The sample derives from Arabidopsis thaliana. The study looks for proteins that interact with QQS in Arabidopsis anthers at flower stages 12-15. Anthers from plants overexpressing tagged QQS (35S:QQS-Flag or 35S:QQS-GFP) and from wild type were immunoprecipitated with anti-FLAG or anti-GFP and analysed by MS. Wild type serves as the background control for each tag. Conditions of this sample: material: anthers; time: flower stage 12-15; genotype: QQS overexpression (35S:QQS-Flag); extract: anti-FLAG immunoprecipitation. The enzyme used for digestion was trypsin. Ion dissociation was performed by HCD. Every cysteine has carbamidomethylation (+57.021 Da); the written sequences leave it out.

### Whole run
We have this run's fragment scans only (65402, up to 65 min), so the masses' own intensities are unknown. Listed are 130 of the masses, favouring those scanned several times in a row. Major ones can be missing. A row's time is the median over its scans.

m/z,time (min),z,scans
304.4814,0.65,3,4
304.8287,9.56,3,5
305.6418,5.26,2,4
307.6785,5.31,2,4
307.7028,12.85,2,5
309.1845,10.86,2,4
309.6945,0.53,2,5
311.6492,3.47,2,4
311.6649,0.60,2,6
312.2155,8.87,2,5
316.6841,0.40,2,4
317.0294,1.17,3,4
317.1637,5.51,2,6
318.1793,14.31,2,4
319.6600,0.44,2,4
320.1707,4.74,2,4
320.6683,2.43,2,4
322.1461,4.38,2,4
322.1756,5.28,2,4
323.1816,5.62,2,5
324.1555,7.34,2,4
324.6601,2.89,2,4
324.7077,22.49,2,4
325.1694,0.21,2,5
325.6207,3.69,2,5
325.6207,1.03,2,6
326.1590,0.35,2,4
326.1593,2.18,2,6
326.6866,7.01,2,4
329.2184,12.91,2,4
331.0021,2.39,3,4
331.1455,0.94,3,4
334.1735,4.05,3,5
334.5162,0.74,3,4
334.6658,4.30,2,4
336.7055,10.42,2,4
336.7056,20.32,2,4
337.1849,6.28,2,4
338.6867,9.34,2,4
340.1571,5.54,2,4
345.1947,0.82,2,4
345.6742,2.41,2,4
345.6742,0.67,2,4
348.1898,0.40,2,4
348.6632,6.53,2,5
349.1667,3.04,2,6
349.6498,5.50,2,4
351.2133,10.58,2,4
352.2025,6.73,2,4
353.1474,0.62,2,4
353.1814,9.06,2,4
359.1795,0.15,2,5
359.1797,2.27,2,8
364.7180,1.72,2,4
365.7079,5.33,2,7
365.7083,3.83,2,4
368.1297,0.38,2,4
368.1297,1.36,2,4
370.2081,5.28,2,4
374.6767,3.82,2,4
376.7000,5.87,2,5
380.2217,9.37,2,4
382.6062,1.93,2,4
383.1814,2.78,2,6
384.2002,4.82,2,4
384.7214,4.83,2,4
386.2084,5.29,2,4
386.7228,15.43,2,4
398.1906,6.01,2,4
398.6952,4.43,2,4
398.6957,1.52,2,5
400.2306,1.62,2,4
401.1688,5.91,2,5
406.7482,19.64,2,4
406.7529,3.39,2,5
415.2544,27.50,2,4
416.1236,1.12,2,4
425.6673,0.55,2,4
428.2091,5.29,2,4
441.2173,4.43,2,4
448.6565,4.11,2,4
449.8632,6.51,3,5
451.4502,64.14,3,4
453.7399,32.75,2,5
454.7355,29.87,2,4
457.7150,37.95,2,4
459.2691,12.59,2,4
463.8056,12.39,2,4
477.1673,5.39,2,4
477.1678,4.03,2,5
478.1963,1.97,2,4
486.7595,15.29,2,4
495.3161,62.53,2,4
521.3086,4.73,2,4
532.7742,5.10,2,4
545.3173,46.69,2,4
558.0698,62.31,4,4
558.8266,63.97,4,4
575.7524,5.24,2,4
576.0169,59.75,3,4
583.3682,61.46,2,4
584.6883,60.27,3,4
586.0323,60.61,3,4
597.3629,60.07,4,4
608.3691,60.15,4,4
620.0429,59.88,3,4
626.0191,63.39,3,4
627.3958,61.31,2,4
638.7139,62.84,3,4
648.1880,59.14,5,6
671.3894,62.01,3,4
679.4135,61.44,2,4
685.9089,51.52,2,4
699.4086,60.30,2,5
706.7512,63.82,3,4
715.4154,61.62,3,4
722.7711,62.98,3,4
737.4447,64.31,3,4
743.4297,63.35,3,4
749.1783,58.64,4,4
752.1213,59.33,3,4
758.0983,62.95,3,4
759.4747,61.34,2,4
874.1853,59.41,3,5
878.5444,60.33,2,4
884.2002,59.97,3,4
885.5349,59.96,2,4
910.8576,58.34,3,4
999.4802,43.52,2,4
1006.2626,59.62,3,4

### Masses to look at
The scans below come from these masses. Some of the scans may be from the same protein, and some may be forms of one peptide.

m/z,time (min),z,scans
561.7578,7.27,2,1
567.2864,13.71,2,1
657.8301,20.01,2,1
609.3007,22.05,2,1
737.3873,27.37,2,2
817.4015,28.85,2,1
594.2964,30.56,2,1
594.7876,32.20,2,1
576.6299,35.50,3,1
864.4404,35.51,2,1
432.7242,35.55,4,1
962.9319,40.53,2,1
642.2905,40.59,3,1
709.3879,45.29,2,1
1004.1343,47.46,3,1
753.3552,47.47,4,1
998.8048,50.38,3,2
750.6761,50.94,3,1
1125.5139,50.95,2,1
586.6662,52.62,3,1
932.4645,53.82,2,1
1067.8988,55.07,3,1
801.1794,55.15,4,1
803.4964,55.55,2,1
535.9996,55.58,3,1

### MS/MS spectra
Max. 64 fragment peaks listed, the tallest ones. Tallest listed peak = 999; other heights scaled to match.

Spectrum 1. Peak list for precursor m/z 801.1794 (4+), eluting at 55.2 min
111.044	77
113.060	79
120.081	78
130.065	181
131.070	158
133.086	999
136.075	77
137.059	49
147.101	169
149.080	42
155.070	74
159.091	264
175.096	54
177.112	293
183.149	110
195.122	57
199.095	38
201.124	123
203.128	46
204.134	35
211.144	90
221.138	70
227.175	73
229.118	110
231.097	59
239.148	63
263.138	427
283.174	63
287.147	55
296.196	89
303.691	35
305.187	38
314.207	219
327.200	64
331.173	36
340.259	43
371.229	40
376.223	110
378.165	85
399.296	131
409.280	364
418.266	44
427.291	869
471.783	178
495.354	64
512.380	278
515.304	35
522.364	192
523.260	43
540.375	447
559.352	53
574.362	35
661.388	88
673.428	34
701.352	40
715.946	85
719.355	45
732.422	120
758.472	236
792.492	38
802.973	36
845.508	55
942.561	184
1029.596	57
Putative peptide: VETEFLPLYTNHGIGLTTWSPLASGVLTGK (prob. 0.90)
Source protein: Probable voltage-gated potassium channel subunit beta (KAB1, O23016)
Peak labels:
y2	204.13
y3	305.19
y4	418.27
y6	574.36
y7	661.39
y8	732.42
y9	845.51
y10	942.56
y10²⁺	471.78
y11	1029.60
y11²⁺	515.30
b2	229.12
b6	719.36
b6-H2O	701.35
a2	201.12
imm F	120.08
imm Y	136.08
imm W	159.09

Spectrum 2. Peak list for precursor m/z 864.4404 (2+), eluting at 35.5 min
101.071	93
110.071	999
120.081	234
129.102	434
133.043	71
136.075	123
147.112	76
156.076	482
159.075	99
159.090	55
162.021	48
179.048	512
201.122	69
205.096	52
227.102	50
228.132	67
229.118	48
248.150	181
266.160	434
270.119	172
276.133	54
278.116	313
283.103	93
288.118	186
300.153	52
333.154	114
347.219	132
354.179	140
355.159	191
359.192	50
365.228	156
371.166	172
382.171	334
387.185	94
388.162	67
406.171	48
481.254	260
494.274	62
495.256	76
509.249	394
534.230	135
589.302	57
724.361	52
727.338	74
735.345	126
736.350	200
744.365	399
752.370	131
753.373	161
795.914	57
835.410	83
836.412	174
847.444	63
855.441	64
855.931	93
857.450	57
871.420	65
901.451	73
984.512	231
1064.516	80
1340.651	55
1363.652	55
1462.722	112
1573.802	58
Putative peptide: HKVETEFLPLYTNH (prob. 0.99)
Source protein: Probable voltage-gated potassium channel subunit beta (KAB1, O23016)
Peak labels:
y1	156.08
y2	270.12
y3	371.17
y4	534.23
y6	744.37
y7	857.45
y11	1363.65
y12	1462.72
y13²⁺	795.91
b2	266.16
b3	365.23
b4	494.27
b6	724.36
b8	984.51
y6-NH3	727.34
b2-H2O	248.15
b3-H2O	347.22
parent-H2O²⁺	855.44
parent-NH3²⁺	855.93
VE-CO internal	201.12
VE internal	229.12
imm H	110.07
imm F	120.08
imm Y	136.08

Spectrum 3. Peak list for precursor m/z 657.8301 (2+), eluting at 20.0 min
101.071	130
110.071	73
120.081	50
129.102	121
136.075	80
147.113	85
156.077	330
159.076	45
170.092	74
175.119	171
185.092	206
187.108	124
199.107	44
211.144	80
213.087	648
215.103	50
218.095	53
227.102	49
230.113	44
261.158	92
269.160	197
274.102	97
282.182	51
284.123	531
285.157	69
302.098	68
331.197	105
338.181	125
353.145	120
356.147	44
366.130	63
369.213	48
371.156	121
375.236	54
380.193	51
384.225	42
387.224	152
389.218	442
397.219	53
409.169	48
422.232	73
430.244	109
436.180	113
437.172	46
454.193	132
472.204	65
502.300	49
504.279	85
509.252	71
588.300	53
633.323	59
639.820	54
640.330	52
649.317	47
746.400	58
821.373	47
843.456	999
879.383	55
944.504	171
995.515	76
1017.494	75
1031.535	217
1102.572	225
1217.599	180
Putative peptide: PDASTPIEETVR (prob. 0.99)
Source protein: Probable voltage-gated potassium channel subunit beta (KAB1, O23016)
Peak labels:
y1	175.12
y3	375.24
y4	504.28
y5	633.32
y6	746.40
y7	843.46
y7²⁺	422.23
y8	944.50
y9	1031.54
y10	1102.57
y11	1217.60
b2	213.09
b3	284.12
b4	371.16
b5	472.20
b4-H2O	353.15
b5-H2O	454.19
a2	185.09
parent-NH3²⁺	649.32
AS internal	159.08
TP internal	199.11
PI internal	211.14
DAS internal	274.10

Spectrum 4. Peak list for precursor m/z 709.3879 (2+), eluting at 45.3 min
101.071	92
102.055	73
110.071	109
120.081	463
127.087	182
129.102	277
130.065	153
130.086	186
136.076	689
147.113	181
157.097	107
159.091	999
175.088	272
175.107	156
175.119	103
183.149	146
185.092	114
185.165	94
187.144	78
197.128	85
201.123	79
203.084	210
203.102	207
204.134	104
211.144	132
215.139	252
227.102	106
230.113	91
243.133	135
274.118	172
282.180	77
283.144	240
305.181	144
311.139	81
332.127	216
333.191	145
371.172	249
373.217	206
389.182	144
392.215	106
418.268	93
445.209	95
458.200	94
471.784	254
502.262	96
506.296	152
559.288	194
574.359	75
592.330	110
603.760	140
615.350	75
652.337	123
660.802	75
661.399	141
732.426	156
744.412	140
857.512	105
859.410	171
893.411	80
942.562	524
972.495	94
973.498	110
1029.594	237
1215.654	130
Against scan 1, the neutral mass is about 1783.93 Da lighter. Recurring here: scan 1's y2, y3, y4, y6, y8, y10, y10²⁺ and y11.
Putative peptide: TTWSPLASGVLTGK (prob. 0.99)
Source protein: Probable voltage-gated potassium channel subunit beta (KAB1, O23016)
Peak labels:
y1	147.11
y2	204.13
y3	305.18
y4	418.27
y6	574.36
y8	732.43
y10	942.56
y10²⁺	471.78
y11	1029.59
b2	203.10
b3	389.18
y1-H2O	129.10
y1-NH3	130.09
y11-H2O²⁺	506.30
b2-H2O	185.09
b3-H2O	371.17
b4-H2O	458.20
a2	175.11
PLA internal	282.18
imm W	159.09

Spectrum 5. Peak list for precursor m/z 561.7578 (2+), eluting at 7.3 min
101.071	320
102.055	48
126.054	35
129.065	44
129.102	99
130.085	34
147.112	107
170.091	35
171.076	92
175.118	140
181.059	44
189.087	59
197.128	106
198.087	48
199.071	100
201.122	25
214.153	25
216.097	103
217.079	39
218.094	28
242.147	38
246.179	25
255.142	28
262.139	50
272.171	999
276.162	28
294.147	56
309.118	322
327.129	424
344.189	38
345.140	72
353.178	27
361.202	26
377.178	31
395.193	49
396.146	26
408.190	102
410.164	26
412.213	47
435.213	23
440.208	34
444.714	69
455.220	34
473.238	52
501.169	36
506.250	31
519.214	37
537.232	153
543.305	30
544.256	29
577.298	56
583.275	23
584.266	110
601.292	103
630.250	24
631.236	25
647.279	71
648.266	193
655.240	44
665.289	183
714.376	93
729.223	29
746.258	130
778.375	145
Putative peptide: ESQIQENM[Oxidation]K (prob. 0.99)
Source protein: Probable voltage-gated potassium channel subunit beta (KAB1, O23016)
Peak labels:
y1	147.11
y2	294.15
y3	408.19
y4	537.23
y5	665.29
y6	778.38
b2	217.08
b3	345.14
y1-H2O	129.10
y1-NH3	130.09
y3-CH4SO	344.19
y5-CH4SO	601.29
y5-H2O	647.28
y5-NH3	648.27
y6-CH4SO	714.38
y7-H2O²⁺	444.71
b2-H2O	199.07
b3-H2O	327.13
b4-H2O	440.21
a1	102.06
a2	189.09
imm Q	101.07

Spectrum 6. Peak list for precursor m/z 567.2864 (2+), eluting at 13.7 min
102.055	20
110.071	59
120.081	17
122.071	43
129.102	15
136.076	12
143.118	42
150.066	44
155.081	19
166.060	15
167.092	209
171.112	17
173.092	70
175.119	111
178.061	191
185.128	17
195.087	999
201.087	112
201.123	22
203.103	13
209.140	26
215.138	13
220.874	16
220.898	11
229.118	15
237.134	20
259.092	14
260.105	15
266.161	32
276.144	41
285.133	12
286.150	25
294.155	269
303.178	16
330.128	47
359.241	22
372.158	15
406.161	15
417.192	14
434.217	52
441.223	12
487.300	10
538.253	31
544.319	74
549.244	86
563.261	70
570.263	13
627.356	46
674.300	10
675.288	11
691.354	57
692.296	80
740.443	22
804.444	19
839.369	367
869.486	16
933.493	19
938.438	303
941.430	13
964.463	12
Putative peptide: AEEIM[Oxidation]GQAIR (prob. 0.90)
Source protein: Probable voltage-gated potassium channel subunit beta (KAB1, O23016)
Peak labels:
y1	175.12
y3	359.24
y4	487.30
y5	544.32
y6	691.35
y7	804.44
y8	933.49
b2	201.09
b3	330.13
y6-CH4SO	627.36
y7-CH4SO	740.44
y8-CH4SO	869.49
b9-H2O	941.43
a2	173.09
imm E	102.06

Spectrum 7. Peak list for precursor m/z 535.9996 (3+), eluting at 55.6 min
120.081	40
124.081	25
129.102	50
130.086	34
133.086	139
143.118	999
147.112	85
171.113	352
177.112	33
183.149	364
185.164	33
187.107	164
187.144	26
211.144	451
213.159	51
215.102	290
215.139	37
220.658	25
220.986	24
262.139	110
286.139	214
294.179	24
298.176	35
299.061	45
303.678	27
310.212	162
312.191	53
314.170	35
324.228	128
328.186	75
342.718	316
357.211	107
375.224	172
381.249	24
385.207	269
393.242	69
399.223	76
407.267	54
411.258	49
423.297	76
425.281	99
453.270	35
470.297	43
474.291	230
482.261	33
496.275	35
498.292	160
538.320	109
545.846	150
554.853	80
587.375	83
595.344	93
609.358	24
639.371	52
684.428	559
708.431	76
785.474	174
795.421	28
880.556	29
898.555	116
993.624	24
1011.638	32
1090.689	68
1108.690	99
Putative peptide: AVDVIPLLTPIVLDK (prob. 0.99)
Source protein: Probable voltage-gated potassium channel subunit beta (KAB1, O23016)
Peak labels:
y1	147.11
y2	262.14
y3	375.22
y4	474.29
y5	587.38
y6	684.43
y6²⁺	342.72
y7	785.47
y7²⁺	393.24
y8	898.56
y9	1011.64
y10	1108.69
y10²⁺	554.85
b2	171.11
b3	286.14
b4	385.21
b5	498.29
b6	595.34
b7	708.43
y1-H2O	129.10
y1-NH3	130.09
y3-H2O	357.21
y8-H2O	880.56
y9-H2O	993.62
y10-H2O	1090.69
y10-H2O²⁺	545.85
a2	143.12
a5	470.30
IP-CO internal	183.15
VI-CO internal	185.16
VD-CO internal	187.11
LT-CO internal	187.14
IP internal	211.14
VI internal	213.16
VD internal	215.10
LT internal	215.14
LTP-H2O internal	294.18
VIP internal	310.21
LTP internal	312.19
VDV internal	314.17
IPL internal	324.23
DVI internal	328.19
TPIV internal	411.26
VIPL internal	423.30
PIVLD internal	538.32

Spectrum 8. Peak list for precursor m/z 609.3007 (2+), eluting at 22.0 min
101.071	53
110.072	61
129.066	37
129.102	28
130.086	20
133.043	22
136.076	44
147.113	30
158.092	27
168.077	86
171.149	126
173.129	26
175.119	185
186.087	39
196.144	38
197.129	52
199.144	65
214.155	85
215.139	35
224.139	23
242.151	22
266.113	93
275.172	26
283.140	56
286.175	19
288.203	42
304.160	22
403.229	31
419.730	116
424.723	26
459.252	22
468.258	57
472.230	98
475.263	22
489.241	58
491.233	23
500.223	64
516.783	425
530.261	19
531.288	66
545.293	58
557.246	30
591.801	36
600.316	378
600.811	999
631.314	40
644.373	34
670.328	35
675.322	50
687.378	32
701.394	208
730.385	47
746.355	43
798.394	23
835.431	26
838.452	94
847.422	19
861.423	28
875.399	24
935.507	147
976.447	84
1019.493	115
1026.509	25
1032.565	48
Putative peptide: QITEAWGAADR (prob. 0.90)
Source protein: Probable voltage-gated potassium channel subunit beta (KAB1, O23016)
Peak labels:
y1	175.12
y5	489.24
y6	675.32
y7	746.36
y8	875.40
y9	976.45
b2	242.15
y1-NH3	158.09
b2-H2O	224.14
a1	101.07
a2	214.16

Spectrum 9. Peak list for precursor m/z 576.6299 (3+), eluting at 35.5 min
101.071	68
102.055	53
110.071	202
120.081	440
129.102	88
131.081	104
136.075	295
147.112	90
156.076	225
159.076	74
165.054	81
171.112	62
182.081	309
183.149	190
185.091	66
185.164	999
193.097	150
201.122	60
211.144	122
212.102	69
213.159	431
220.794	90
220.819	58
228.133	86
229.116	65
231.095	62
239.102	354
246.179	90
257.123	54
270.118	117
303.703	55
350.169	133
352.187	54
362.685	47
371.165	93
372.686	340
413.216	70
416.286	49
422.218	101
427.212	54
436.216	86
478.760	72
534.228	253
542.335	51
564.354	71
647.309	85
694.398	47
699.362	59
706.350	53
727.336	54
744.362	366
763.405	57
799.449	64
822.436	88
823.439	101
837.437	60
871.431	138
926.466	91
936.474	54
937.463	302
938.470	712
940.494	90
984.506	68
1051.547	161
The same neutral mass as scan 2, in a different charge state and at about the same time. Shared peaks include that scan's b8, y1, y2, y3, y4 and y6.
Putative peptide: HKVETEFLPLYTNH (prob. 0.99)
Source protein: Probable voltage-gated potassium channel subunit beta (KAB1, O23016)
Peak labels:
y1	156.08
y2	270.12
y3	371.17
y4	534.23
y5	647.31
y6	744.36
y6²⁺	372.69
b6²⁺	362.69
b7	871.43
b7²⁺	436.22
b8	984.51
y6-NH3	727.34
b6-H2O	706.35
b7-H2O²⁺	427.21
imm E	102.06
imm H	110.07
imm F	120.08
imm Y	136.08

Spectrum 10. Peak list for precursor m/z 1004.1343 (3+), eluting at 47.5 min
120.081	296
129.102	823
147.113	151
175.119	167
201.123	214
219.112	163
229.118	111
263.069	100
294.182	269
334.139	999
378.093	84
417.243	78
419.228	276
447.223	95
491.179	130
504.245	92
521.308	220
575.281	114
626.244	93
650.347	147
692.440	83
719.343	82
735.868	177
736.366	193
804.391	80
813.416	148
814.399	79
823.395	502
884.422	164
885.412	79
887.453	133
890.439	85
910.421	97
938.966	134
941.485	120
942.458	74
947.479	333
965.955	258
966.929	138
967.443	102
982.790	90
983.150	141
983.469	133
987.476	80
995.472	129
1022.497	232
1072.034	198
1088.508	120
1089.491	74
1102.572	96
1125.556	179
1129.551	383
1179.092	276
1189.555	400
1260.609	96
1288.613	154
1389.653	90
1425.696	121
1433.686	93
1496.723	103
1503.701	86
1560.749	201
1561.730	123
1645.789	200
Putative peptide: LDM[Oxidation]DYVDVLYCHRPDASTPIEETVR (prob. 0.99)
Source protein: Probable voltage-gated potassium channel subunit beta (KAB1, O23016)
Peak labels:
y1	175.12
y10	1102.57
y15²⁺	884.42
y16²⁺	965.96
y17²⁺	1022.50
y18²⁺	1072.03
y19²⁺	1129.55
y20²⁺	1179.09
y21²⁺	1260.61
b2	229.12
b4	491.18
a2	201.12
DM[Oxidation]D internal	378.09

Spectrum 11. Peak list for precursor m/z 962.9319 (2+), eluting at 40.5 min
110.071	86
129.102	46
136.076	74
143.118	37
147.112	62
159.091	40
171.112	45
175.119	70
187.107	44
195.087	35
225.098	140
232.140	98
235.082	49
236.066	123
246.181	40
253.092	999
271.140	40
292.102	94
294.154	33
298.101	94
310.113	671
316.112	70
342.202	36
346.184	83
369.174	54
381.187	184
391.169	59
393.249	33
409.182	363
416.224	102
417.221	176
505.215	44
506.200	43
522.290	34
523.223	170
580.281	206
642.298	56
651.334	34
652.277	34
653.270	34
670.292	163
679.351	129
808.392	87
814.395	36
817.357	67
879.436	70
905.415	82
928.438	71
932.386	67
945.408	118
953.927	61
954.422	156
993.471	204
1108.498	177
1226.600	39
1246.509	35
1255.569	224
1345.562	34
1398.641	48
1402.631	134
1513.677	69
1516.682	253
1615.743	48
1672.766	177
Putative peptide: DHGVNFFDNAEVYANGR (prob. 0.99)
Source protein: Probable voltage-gated potassium channel subunit beta (KAB1, O23016)
Peak labels:
y1	175.12
y2	232.14
y3	346.18
y4	417.22
y5	580.28
y6	679.35
y7	808.39
y8	879.44
y9	993.47
y10	1108.50
y11	1255.57
y12	1402.63
y13	1516.68
y14	1615.74
y15	1672.77
y16²⁺	905.42
b2	253.09
b3	310.11
b4	409.18
b5	523.22
b6	670.29
b7	817.36
b8	932.39
b11	1246.51
b2-H2O	235.08
b3-H2O	292.10
b4-H2O	391.17
b5-H2O	505.22
b5-NH3	506.20
b6-H2O	652.28
b6-NH3	653.27
a2	225.10
a4	381.19
a6	642.30
parent-H2O²⁺	953.93
parent-NH3²⁺	954.42
HG internal	195.09
GVN internal	271.14
HGV internal	294.15
imm H	110.07
imm Y	136.08

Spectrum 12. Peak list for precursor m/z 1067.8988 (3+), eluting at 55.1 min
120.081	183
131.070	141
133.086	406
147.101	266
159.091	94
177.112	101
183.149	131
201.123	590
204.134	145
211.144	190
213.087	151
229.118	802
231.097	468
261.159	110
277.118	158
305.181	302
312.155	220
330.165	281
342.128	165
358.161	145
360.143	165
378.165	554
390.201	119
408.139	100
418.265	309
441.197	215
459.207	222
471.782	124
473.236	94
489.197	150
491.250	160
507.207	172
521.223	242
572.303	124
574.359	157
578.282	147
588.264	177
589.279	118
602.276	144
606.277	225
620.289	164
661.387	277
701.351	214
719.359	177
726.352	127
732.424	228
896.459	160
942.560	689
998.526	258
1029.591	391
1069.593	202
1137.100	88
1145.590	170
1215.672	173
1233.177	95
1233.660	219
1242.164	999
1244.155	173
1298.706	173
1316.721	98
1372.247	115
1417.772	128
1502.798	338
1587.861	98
Same neutral mass as scan 1, at another charge and at about the same time. Recurring here: that scan's y3, y4, y6, y7, y8, y10, y10²⁺ and y11.
Putative peptide: VETEFLPLYTNHGIGLTTWSPLASGVLTGK (prob. 0.99)
Source protein: Probable voltage-gated potassium channel subunit beta (KAB1, O23016)
Peak labels:
y2	204.13
y3	305.18
y4	418.27
y6	574.36
y7	661.39
y8	732.42
y10	942.56
y10²⁺	471.78
y11	1029.59
y12	1215.67
y13	1316.72
y14	1417.77
y16	1587.86
y22²⁺	1137.10
y24²⁺	1242.16
y25²⁺	1298.71
y26²⁺	1372.25
b2	229.12
b3	330.17
b4	459.21
b5	606.28
b6	719.36
y24-NH3²⁺	1233.66
b3-H2O	312.16
b4-H2O	441.20
b5-H2O	588.26
b6-H2O	701.35
a2	201.12
a5	578.28
LP-CO internal	183.15
LP internal	211.14
ET-H2O internal	213.09
ET internal	231.10
FL internal	261.16
EF internal	277.12
TEF internal	378.17
EFL internal	390.20
TEFL internal	491.25
ETEF internal	507.21
PLYTNH internal	726.35
imm F	120.08
imm W	159.09

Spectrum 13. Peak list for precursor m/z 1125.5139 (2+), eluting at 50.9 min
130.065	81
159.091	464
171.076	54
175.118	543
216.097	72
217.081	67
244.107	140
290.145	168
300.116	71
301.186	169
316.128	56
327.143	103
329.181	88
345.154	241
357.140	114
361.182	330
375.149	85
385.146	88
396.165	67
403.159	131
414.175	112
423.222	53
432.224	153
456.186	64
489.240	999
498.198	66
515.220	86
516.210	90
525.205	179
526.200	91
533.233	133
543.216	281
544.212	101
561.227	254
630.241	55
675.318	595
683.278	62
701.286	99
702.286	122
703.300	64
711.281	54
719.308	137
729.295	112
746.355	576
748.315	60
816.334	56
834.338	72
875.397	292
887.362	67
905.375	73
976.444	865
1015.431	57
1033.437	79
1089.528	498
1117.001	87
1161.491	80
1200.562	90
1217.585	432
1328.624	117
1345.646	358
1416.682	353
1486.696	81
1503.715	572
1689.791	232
Against scan 8, this peptide measures about 1032.43 Da heavier. Recurring here: scan 8's y1, y5, y6, y7, y8 and y9.
Putative peptide: WGTSEWSAQQITEAWGAADR (prob. 0.95)
Source protein: Probable voltage-gated potassium channel subunit beta (KAB1, O23016)
Peak labels:
y1	175.12
y2	290.15
y3	361.18
y5	489.24
y6	675.32
y7	746.36
y8	875.40
y9	976.44
y10	1089.53
y11	1217.59
y12	1345.65
y13	1416.68
y14	1503.72
y15	1689.79
b2	244.11
b3	345.15
b5	561.23
b7	834.34
b8	905.38
b9	1033.44
b10	1161.49
y11-NH3	1200.56
y12-NH3	1328.62
y14-NH3	1486.70
b3-H2O	327.14
b4-H2O	414.18
b5-H2O	543.22
b6-H2O	729.30
b7-H2O	816.33
b8-H2O	887.36
b9-H2O	1015.43
a5	533.23
parent-NH3²⁺	1117.00
SE internal	217.08
EW internal	316.13
GTSE internal	375.15
SEW-H2O internal	385.15
SEW internal	403.16
imm W	159.09

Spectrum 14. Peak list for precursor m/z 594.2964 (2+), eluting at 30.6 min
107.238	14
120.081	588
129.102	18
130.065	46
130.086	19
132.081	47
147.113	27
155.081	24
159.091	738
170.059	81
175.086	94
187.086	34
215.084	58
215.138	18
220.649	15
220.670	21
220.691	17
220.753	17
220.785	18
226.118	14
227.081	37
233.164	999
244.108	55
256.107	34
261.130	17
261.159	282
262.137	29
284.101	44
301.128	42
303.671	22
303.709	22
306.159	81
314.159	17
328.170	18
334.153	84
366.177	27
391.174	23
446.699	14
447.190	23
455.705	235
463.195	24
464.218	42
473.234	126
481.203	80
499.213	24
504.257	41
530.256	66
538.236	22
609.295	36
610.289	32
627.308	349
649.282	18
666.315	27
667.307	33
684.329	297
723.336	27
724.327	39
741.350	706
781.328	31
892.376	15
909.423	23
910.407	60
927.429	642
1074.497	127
Putative peptide: IFWGGPGPNDK (prob. 0.99)
Source protein: Probable voltage-gated potassium channel subunit beta (KAB1, O23016)
Peak labels:
y1	147.11
y2	262.14
y4	473.23
y5	530.26
y6	627.31
y6²⁺	314.16
y7	684.33
y8	741.35
y9	927.43
y9²⁺	464.22
y10	1074.50
b2	261.16
b4	504.26
y1-H2O	129.10
y1-NH3	130.09
y6-H2O	609.30
y7-H2O	666.32
y7-NH3	667.31
y7-NH3²⁺	334.15
y8-H2O	723.34
y8-NH3	724.33
y9-NH3	910.41
y9-NH3²⁺	455.71
b9-NH3	909.42
a2	233.16
GP internal	155.08
WG internal	244.11
WGG internal	301.13
PGPN internal	366.18
FWG internal	391.17
PGPND internal	481.20
imm F	120.08
imm W	159.09

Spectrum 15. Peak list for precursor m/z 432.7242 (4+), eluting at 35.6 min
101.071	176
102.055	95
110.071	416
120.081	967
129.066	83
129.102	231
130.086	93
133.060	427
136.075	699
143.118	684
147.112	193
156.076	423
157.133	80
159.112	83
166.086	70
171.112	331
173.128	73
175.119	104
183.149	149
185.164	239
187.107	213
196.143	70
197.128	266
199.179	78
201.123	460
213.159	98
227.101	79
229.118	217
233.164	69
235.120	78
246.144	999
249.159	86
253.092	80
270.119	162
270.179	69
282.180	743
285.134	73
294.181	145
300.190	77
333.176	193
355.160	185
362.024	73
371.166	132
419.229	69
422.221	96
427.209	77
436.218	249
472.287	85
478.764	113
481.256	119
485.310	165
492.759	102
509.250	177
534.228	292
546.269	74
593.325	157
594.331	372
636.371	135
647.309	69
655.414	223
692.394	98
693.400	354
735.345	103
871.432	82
The same neutral mass as scan 9, in a different charge state and at about the same time. Shared peaks include scan 9's b7, b7²⁺, y1, y2, y3, y4 and y5.
Putative peptide: HKVETEFLPLYTNH (prob. 0.98)
Source protein: Probable voltage-gated potassium channel subunit beta (KAB1, O23016)
Peak labels:
y1	156.08
y2	270.12
y3	371.17
y4	534.23
y5	647.31
b7	871.43
b7²⁺	436.22
b8²⁺	492.76
y2-NH3	253.09
b7-H2O²⁺	427.21
imm E	102.06
imm H	110.07
imm F	120.08
imm Y	136.08

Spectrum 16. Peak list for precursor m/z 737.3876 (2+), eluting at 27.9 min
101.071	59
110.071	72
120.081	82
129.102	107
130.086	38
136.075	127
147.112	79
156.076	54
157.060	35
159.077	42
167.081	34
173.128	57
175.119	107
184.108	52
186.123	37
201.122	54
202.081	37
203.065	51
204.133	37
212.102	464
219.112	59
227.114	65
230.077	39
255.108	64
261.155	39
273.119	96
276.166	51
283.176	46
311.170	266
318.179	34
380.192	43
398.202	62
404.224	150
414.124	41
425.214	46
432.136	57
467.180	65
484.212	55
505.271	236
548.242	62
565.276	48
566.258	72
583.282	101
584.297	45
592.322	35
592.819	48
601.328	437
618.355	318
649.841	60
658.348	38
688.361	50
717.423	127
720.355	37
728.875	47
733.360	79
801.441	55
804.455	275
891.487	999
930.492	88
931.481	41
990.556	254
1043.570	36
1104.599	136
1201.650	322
Putative peptide: ASNPNVSSVITGATR (prob. 0.99)
Source protein: Probable voltage-gated potassium channel subunit beta (KAB1, O23016)
Peak labels:
y1	175.12
y2	276.17
y4	404.22
y5	505.27
y6	618.36
y7	717.42
y8	804.46
y9	891.49
y10	990.56
y11	1104.60
y12	1201.65
y12²⁺	601.33
y13²⁺	658.35
b2	159.08
b3	273.12
b5	484.21
b6	583.28
y12-H2O²⁺	592.32
y12-NH3²⁺	592.82
y13-NH3²⁺	649.84
b3-H2O	255.11
b6-H2O	565.28
b6-NH3	566.26
parent-NH3²⁺	728.88
NP-CO internal	184.11
SN internal	202.08
NP internal	212.10
PNV internal	311.17
PNVS internal	398.20
NPNV internal	425.21

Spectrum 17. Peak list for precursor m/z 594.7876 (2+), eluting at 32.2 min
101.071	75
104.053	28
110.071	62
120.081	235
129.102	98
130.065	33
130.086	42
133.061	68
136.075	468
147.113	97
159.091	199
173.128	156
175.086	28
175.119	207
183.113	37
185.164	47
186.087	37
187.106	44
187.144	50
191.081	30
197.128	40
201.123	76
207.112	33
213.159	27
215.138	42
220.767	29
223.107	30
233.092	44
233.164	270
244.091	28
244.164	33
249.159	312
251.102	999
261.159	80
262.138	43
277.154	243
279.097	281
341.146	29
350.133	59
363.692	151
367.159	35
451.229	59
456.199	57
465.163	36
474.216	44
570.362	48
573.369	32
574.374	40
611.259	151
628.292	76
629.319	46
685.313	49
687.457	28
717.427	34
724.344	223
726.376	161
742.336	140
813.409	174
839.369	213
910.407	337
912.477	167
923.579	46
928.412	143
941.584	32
Against scan 14, this peptide measures about 0.98 Da heavier. Shared peaks include scan 14's b2, y1 and y2. Shifted by that mass: that scan's y4 to 474.22, y6 to 628.29, y7 to 685.31, y8 to 742.34, y9 to 928.41.
Putative peptide: IFWGGPGPN[Deamidated]DK (prob. 0.95)
Source protein: Probable voltage-gated potassium channel subunit beta (KAB1, O23016)
Peak labels:
y1	147.11
y2	262.14
y4	474.22
y6	628.29
y7	685.31
y8	742.34
y9	928.41
b2	261.16
y1-H2O	129.10
y1-NH3	130.09
y9-NH3²⁺	456.20
b9-NH3	910.41
a2	233.16
PGPN[Deamidated] internal	367.16
imm F	120.08
imm W	159.09

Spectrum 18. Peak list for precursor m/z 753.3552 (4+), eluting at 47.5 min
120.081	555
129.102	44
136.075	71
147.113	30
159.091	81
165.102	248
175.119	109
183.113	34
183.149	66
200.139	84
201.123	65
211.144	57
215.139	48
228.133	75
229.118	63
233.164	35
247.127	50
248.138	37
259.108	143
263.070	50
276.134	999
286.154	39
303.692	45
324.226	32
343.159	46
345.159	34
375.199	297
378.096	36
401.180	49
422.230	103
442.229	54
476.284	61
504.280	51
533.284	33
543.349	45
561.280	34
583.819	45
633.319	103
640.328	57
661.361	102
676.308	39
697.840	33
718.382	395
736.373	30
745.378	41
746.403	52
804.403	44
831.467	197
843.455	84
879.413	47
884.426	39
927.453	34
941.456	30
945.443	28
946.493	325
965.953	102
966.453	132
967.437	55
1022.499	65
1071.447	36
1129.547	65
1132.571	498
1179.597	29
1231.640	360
The same neutral mass as scan 10, in a different charge state and at about the same time. Recurring here: scan 10's b2, y1, y15²⁺, y16²⁺, y17²⁺ and y19²⁺.
Putative peptide: LDM[Oxidation]DYVDVLYCHRPDASTPIEETVR (prob. 0.99)
Source protein: Probable voltage-gated potassium channel subunit beta (KAB1, O23016)
Peak labels:
y1	175.12
y4	504.28
y5	633.32
y6	746.40
y7	843.46
y7²⁺	422.23
y14²⁺	804.40
y15²⁺	884.43
y16²⁺	965.95
y17²⁺	1022.50
y19²⁺	1129.55
b2	229.12
a2	201.12
imm Y	136.08
y16²⁺ 13C	966.45

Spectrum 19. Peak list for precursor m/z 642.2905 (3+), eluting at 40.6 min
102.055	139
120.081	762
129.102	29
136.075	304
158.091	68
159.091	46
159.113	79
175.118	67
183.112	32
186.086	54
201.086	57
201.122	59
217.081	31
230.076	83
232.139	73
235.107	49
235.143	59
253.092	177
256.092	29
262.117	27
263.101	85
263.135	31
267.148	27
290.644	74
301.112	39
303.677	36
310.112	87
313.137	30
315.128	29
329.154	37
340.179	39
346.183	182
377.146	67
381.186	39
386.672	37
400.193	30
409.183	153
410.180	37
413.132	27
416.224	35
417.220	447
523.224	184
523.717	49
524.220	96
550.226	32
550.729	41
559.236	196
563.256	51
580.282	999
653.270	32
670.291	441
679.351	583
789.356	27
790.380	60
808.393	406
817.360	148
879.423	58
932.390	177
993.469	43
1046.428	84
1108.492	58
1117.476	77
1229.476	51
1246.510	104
Same neutral mass as scan 11, at another charge and at about the same time. Shared peaks include scan 11's y3, y4, y5, y6, y7, y8, y9 and y10.
Putative peptide: DHGVNFFDNAEVYANGR (prob. 0.99)
Source protein: Probable voltage-gated potassium channel subunit beta (KAB1, O23016)
Peak labels:
y1	175.12
y2	232.14
y3	346.18
y4	417.22
y5	580.28
y5²⁺	290.64
y6	679.35
y6²⁺	340.18
y7	808.39
y8	879.42
y9	993.47
y10	1108.49
b2	253.09
b3	310.11
b4	409.18
b5	523.22
b5²⁺	262.12
b6	670.29
b7	817.36
b8	932.39
b9	1046.43
b9²⁺	523.72
b10	1117.48
b10²⁺	559.24
b11	1246.51
y1-NH3	158.09
y3-NH3	329.15
y4-NH3	400.19
y5-NH3	563.26
y7-H2O	790.38
b6-NH3	653.27
b10-H2O²⁺	550.23
b10-NH3²⁺	550.73
b11-NH3	1229.48
a4	381.19
NA internal	186.09
AE internal	201.09
DN internal	230.08
YA internal	235.11
FD internal	263.10
DNA internal	301.11
NAE internal	315.13
FDN internal	377.15
imm E	102.06
imm F	120.08
imm Y	136.08

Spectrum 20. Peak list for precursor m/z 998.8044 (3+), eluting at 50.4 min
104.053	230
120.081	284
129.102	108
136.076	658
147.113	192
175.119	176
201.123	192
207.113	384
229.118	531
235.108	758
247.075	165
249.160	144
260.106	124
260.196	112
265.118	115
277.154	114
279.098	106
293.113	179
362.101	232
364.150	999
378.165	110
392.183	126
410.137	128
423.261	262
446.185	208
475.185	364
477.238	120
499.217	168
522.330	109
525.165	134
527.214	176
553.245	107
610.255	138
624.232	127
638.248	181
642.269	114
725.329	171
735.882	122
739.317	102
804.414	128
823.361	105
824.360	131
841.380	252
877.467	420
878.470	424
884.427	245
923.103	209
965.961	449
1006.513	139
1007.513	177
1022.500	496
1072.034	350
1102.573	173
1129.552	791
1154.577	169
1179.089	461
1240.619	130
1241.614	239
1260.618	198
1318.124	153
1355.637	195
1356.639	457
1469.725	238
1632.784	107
Against scan 10, this peptide measures about 15.99 Da lighter. Recurring here: scan 10's y10, y15²⁺, y16²⁺, y17²⁺, y18²⁺, y19²⁺, y20²⁺ and y21²⁺. Shifted by that mass: that scan's b4 to 475.19.
Putative peptide: LDMDYVDVLYCHRPDASTPIEETVR (prob. 0.99)
Source protein: Probable voltage-gated potassium channel subunit beta (KAB1, O23016)
Peak labels:
y1	175.12
y10	1102.57
y13²⁺	735.88
y14²⁺	804.41
y15²⁺	884.43
y16²⁺	965.96
y17²⁺	1022.50
y18²⁺	1072.03
y19²⁺	1129.55
y20²⁺	1179.09
y21²⁺	1260.62
y22²⁺	1318.12
b2	229.12
b4	475.19
b5	638.25
a2	201.12
a5	610.26
DMD internal	362.10
DYV internal	378.17
MDY internal	410.14
YVDV internal	477.24
DMDY internal	525.17
imm M	104.05
imm Y	136.08

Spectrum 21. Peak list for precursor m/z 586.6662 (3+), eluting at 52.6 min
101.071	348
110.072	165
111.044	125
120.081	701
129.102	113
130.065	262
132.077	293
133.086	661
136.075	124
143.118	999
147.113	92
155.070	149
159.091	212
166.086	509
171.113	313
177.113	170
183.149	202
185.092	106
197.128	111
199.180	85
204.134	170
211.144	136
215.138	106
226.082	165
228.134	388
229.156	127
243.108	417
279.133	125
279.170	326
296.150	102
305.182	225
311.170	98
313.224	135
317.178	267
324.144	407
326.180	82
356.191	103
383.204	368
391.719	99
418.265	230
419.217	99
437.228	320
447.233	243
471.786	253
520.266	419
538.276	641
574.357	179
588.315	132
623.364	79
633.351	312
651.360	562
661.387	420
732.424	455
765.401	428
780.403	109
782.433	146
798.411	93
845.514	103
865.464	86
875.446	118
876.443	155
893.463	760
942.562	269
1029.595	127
Relative to scan 4, the neutral mass is about 340.22 Da heavier. The peaks in common include that scan's y2, y3, y4, y6, y8, y10, y10²⁺ and y11.
Putative peptide: GIGLTTWSPLASGVLTGK (prob. 0.99)
Source protein: Probable voltage-gated potassium channel subunit beta (KAB1, O23016)
Peak labels:
y1	147.11
y2	204.13
y3	305.18
y4	418.27
y6	574.36
y7	661.39
y8	732.42
y9	845.51
y10	942.56
y10²⁺	471.79
y11	1029.60
b2	171.11
b3	228.13
y1-H2O	129.10
y6-NH3²⁺	279.17
b8-H2O	798.41
a2	143.12
imm W	159.09

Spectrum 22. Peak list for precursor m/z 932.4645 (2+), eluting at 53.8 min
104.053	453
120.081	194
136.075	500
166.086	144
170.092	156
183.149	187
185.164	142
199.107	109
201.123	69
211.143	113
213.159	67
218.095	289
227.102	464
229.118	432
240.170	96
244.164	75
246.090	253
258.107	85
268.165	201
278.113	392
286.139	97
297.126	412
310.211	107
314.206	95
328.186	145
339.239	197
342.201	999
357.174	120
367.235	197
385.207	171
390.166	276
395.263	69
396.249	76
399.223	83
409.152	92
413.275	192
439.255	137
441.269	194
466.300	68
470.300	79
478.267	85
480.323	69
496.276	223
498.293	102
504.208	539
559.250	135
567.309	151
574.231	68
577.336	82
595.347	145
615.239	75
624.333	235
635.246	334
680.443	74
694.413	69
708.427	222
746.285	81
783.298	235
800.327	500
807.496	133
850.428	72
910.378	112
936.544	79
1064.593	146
Putative peptide: LDLVGPIVEQPEYNMF (prob. 0.99)
Source protein: Probable voltage-gated potassium channel subunit beta (KAB1, O23016)
Peak labels:
y1	166.09
y2	297.13
y4	574.23
y6	800.33
b2	229.12
b3	342.20
b4	441.27
b5	498.29
b6	595.35
b7	708.43
b8	807.50
b9	936.54
b10	1064.59
y6-NH3	783.30
y7-H2O	910.38
b6-H2O	577.34
a2	201.12
a3	314.21
a4	413.28
PI-CO internal	183.15
LV-CO internal	185.16
PE-CO internal	199.11
PI internal	211.14
LV internal	213.16
NM-CO internal	218.10
PE internal	227.10
NM internal	246.09
EQ internal	258.11
GPI internal	268.17
YN internal	278.11
PIV internal	310.21
DLV internal	328.19
VEQ internal	357.17
LVGP internal	367.24
DLVG internal	385.21
PEY internal	390.17
YNM internal	409.15
PIVE internal	439.26
PEYN internal	504.21
PIVEQ internal	567.31
PEYNM internal	635.25
imm M	104.05
imm F	120.08
imm Y	136.08

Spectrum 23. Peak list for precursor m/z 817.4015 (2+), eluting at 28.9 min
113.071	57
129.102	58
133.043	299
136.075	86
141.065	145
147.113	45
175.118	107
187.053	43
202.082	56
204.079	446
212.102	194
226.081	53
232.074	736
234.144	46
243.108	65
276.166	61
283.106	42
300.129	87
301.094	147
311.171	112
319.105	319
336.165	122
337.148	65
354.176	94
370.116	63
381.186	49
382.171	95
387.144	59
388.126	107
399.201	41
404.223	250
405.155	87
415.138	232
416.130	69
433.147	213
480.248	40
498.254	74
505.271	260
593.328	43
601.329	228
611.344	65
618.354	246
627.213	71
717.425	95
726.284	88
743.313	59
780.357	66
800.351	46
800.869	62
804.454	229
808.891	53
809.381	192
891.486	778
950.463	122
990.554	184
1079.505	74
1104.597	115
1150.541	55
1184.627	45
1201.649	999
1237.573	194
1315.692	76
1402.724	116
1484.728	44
Relative to scan 16, this peptide measures about 160.03 Da heavier. Shared peaks include scan 16's y6, y7, y8, y9, y10, y11, y12 and y12²⁺. Shifted by that mass: that scan's b2 to 319.11 (b3 here), b3 to 433.15 (b4 here), b6 to 743.31 (b7 here).
Putative peptide: CASNPNVSSVITGATR (prob. 0.99)
Source protein: Probable voltage-gated potassium channel subunit beta (KAB1, O23016)
Peak labels:
y1	175.12
y2	276.17
y4	404.22
y5	505.27
y6	618.35
y7	717.43
y8	804.45
y9	891.49
y10	990.55
y11	1104.60
y12	1201.65
y12²⁺	601.33
y13	1315.69
y14	1402.72
b2	232.07
b3	319.11
b4	433.15
b7	743.31
y12-NH3	1184.63
b3-H2O	301.09
b4-H2O	415.14
b6-NH3	627.21
b7-NH3	726.28
a1	133.04
a2	204.08
a4	405.16
parent-NH3²⁺	808.89
SN internal	202.08
NP internal	212.10
PNV internal	311.17

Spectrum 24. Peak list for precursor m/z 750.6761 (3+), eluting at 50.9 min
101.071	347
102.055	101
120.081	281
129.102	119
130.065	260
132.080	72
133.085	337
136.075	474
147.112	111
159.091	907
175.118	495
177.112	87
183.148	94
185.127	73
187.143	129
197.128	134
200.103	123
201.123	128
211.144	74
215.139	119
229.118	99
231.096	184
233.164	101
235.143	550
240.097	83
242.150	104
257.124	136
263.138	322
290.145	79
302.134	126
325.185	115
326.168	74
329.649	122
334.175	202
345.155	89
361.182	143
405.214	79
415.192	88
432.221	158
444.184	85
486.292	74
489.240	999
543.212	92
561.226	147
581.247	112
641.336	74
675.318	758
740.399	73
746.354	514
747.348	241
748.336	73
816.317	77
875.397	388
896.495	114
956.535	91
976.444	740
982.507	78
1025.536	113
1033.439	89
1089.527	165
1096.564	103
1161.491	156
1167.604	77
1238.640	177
The same neutral mass as scan 13, at another charge and at about the same time. The peaks in common include that scan's y2, y3, y5, y6, y7, y8, y9 and y10.
Putative peptide: WGTSEWSAQQITEAWGAADR (prob. 0.99)
Source protein: Probable voltage-gated potassium channel subunit beta (KAB1, O23016)
Peak labels:
y1	175.12
y2	290.15
y3	361.18
y4	432.22
y5	489.24
y6	675.32
y7	746.35
y8	875.40
y9	976.44
y10	1089.53
b3	345.16
b5	561.23
b9	1033.44
b10	1161.49
y4-NH3	415.19
y6-NH3²⁺	329.65
b5-H2O	543.21
IT-CO internal	187.14
IT-H2O internal	197.13
AQ internal	200.10
IT internal	215.14
TE internal	231.10
QI internal	242.15
QQ internal	257.12
TEA internal	302.13
EAWG internal	444.18
imm Q	101.07
imm E	102.06
imm W	159.09

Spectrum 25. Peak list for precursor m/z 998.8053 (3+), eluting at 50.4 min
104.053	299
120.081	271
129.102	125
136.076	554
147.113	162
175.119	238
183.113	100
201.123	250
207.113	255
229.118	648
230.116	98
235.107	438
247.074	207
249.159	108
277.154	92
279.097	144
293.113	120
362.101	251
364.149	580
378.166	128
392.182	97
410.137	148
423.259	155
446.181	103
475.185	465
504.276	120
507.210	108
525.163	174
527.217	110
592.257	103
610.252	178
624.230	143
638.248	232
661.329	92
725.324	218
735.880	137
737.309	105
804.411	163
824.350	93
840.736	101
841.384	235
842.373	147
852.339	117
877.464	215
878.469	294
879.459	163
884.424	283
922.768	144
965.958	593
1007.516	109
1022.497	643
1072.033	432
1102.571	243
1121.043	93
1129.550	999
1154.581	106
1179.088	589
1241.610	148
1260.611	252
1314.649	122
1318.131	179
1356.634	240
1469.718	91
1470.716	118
Same precursor as scan 20 and at about the same time. Recurring here: scan 20's y15²⁺, y16²⁺, y17²⁺, y18²⁺, y19²⁺, y20²⁺, y21²⁺ and y22²⁺.
Putative peptide: LDMDYVDVLYCHRPDASTPIEETVR (prob. 0.99)
Source protein: Probable voltage-gated potassium channel subunit beta (KAB1, O23016)
Peak labels:
y1	175.12
y4	504.28
y10	1102.57
y12	1314.65
y13²⁺	735.88
y14²⁺	804.41
y15²⁺	884.42
y16²⁺	965.96
y17²⁺	1022.50
y18²⁺	1072.03
y19²⁺	1129.55
y20²⁺	1179.09
y21²⁺	1260.61
y22²⁺	1318.13
y23³⁺	922.77
b2	229.12
b4	475.19
b5	638.25
b7	852.34
a2	201.12
a5	610.25
a7	824.35
DM internal	247.07
LY-CO internal	249.16
LY internal	277.15
DY internal	279.10
DMD internal	362.10
DYV internal	378.17
MDY internal	410.14
DMDY internal	525.16
imm M	104.05
imm Y	136.08

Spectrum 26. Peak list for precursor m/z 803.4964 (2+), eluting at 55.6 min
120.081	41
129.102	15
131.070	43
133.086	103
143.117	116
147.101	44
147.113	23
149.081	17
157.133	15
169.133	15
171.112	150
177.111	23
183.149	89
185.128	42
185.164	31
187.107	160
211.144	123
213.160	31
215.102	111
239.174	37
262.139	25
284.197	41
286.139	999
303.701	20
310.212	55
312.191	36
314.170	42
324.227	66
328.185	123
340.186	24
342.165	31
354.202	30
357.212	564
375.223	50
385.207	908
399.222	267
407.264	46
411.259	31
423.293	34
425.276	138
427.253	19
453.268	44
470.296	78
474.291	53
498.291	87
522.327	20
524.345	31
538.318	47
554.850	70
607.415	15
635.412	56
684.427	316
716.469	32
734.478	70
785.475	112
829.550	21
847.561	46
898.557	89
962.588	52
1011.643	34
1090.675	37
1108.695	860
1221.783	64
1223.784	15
Same neutral mass as scan 7, in a different charge state and at about the same time. Recurring here: scan 7's y3, y4, y6, y7, y8, y9, y10 and y10²⁺.
Putative peptide: AVDVIPLLTPIVLDK (prob. 0.99)
Source protein: Probable voltage-gated potassium channel subunit beta (KAB1, O23016)
Peak labels:
y1	147.11
y2	262.14
y3	375.22
y4	474.29
y6	684.43
y7	785.48
y8	898.56
y9	1011.64
y10	1108.70
y10²⁺	554.85
y11	1221.78
b2	171.11
b3	286.14
b4	385.21
b5	498.29
y1-H2O	129.10
y3-H2O	357.21
y10-H2O	1090.68
a2	143.12
a5	470.30
IP-CO internal	183.15
VI-CO internal	185.16
VD-CO internal	187.11
IP internal	211.14
VI internal	213.16
VD internal	215.10
VIP internal	310.21
LTP internal	312.19
VDV internal	314.17
IPL internal	324.23
DVI internal	328.19
TPIV internal	411.26
VIPL internal	423.29
PLLT internal	425.28
VDVI internal	427.25
PLLTP internal	522.33
PIVLD internal	538.32
PLLTPI internal	635.41

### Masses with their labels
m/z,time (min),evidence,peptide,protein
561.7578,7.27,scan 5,ESQIQENM[Oxidation]K,KAB1
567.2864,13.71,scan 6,AEEIM[Oxidation]GQAIR,KAB1
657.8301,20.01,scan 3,PDASTPIEETVR,KAB1
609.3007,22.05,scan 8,QITEAWGAADR,KAB1
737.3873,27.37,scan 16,ASNPNVSSVITGATR,KAB1
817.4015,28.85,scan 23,CASNPNVSSVITGATR,KAB1
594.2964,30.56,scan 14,IFWGGPGPNDK,KAB1
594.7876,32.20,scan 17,IFWGGPGPN[Deamidated]DK,KAB1
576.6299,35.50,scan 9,HKVETEFLPLYTNH,KAB1
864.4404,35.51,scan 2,HKVETEFLPLYTNH,KAB1
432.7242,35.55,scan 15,HKVETEFLPLYTNH,KAB1
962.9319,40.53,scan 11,DHGVNFFDNAEVYANGR,KAB1
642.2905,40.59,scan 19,DHGVNFFDNAEVYANGR,KAB1
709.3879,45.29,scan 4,TTWSPLASGVLTGK,KAB1
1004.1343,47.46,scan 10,LDM[Oxidation]DYVDVLYCHRPDASTPIEETVR,KAB1
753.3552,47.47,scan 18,LDM[Oxidation]DYVDVLYCHRPDASTPIEETVR,KAB1
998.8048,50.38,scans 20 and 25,LDMDYVDVLYCHRPDASTPIEETVR,KAB1
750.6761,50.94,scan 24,WGTSEWSAQQITEAWGAADR,KAB1
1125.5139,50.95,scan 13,WGTSEWSAQQITEAWGAADR,KAB1
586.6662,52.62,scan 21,GIGLTTWSPLASGVLTGK,KAB1
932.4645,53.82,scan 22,LDLVGPIVEQPEYNMF,KAB1
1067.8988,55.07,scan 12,VETEFLPLYTNHGIGLTTWSPLASGVLTGK,KAB1
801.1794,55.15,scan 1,VETEFLPLYTNHGIGLTTWSPLASGVLTGK,KAB1
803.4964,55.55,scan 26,AVDVIPLLTPIVLDK,KAB1
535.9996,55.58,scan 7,AVDVIPLLTPIVLDK,KAB1

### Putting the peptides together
- Scans 1, 2, 3, 4, 5, 6, 7, 8, 9, 10, 11, 12, 13, 14, 15, 16, 17, 18, 19, 20, 21, 22, 23, 24, 25 and 26: 16 peptides of Probable voltage-gated potassium channel subunit beta (KAB1, O23016). These scans cover residues 42-68, 83-93, 111-135, 149-184, 187-218 and 273-312 of its 328 residues.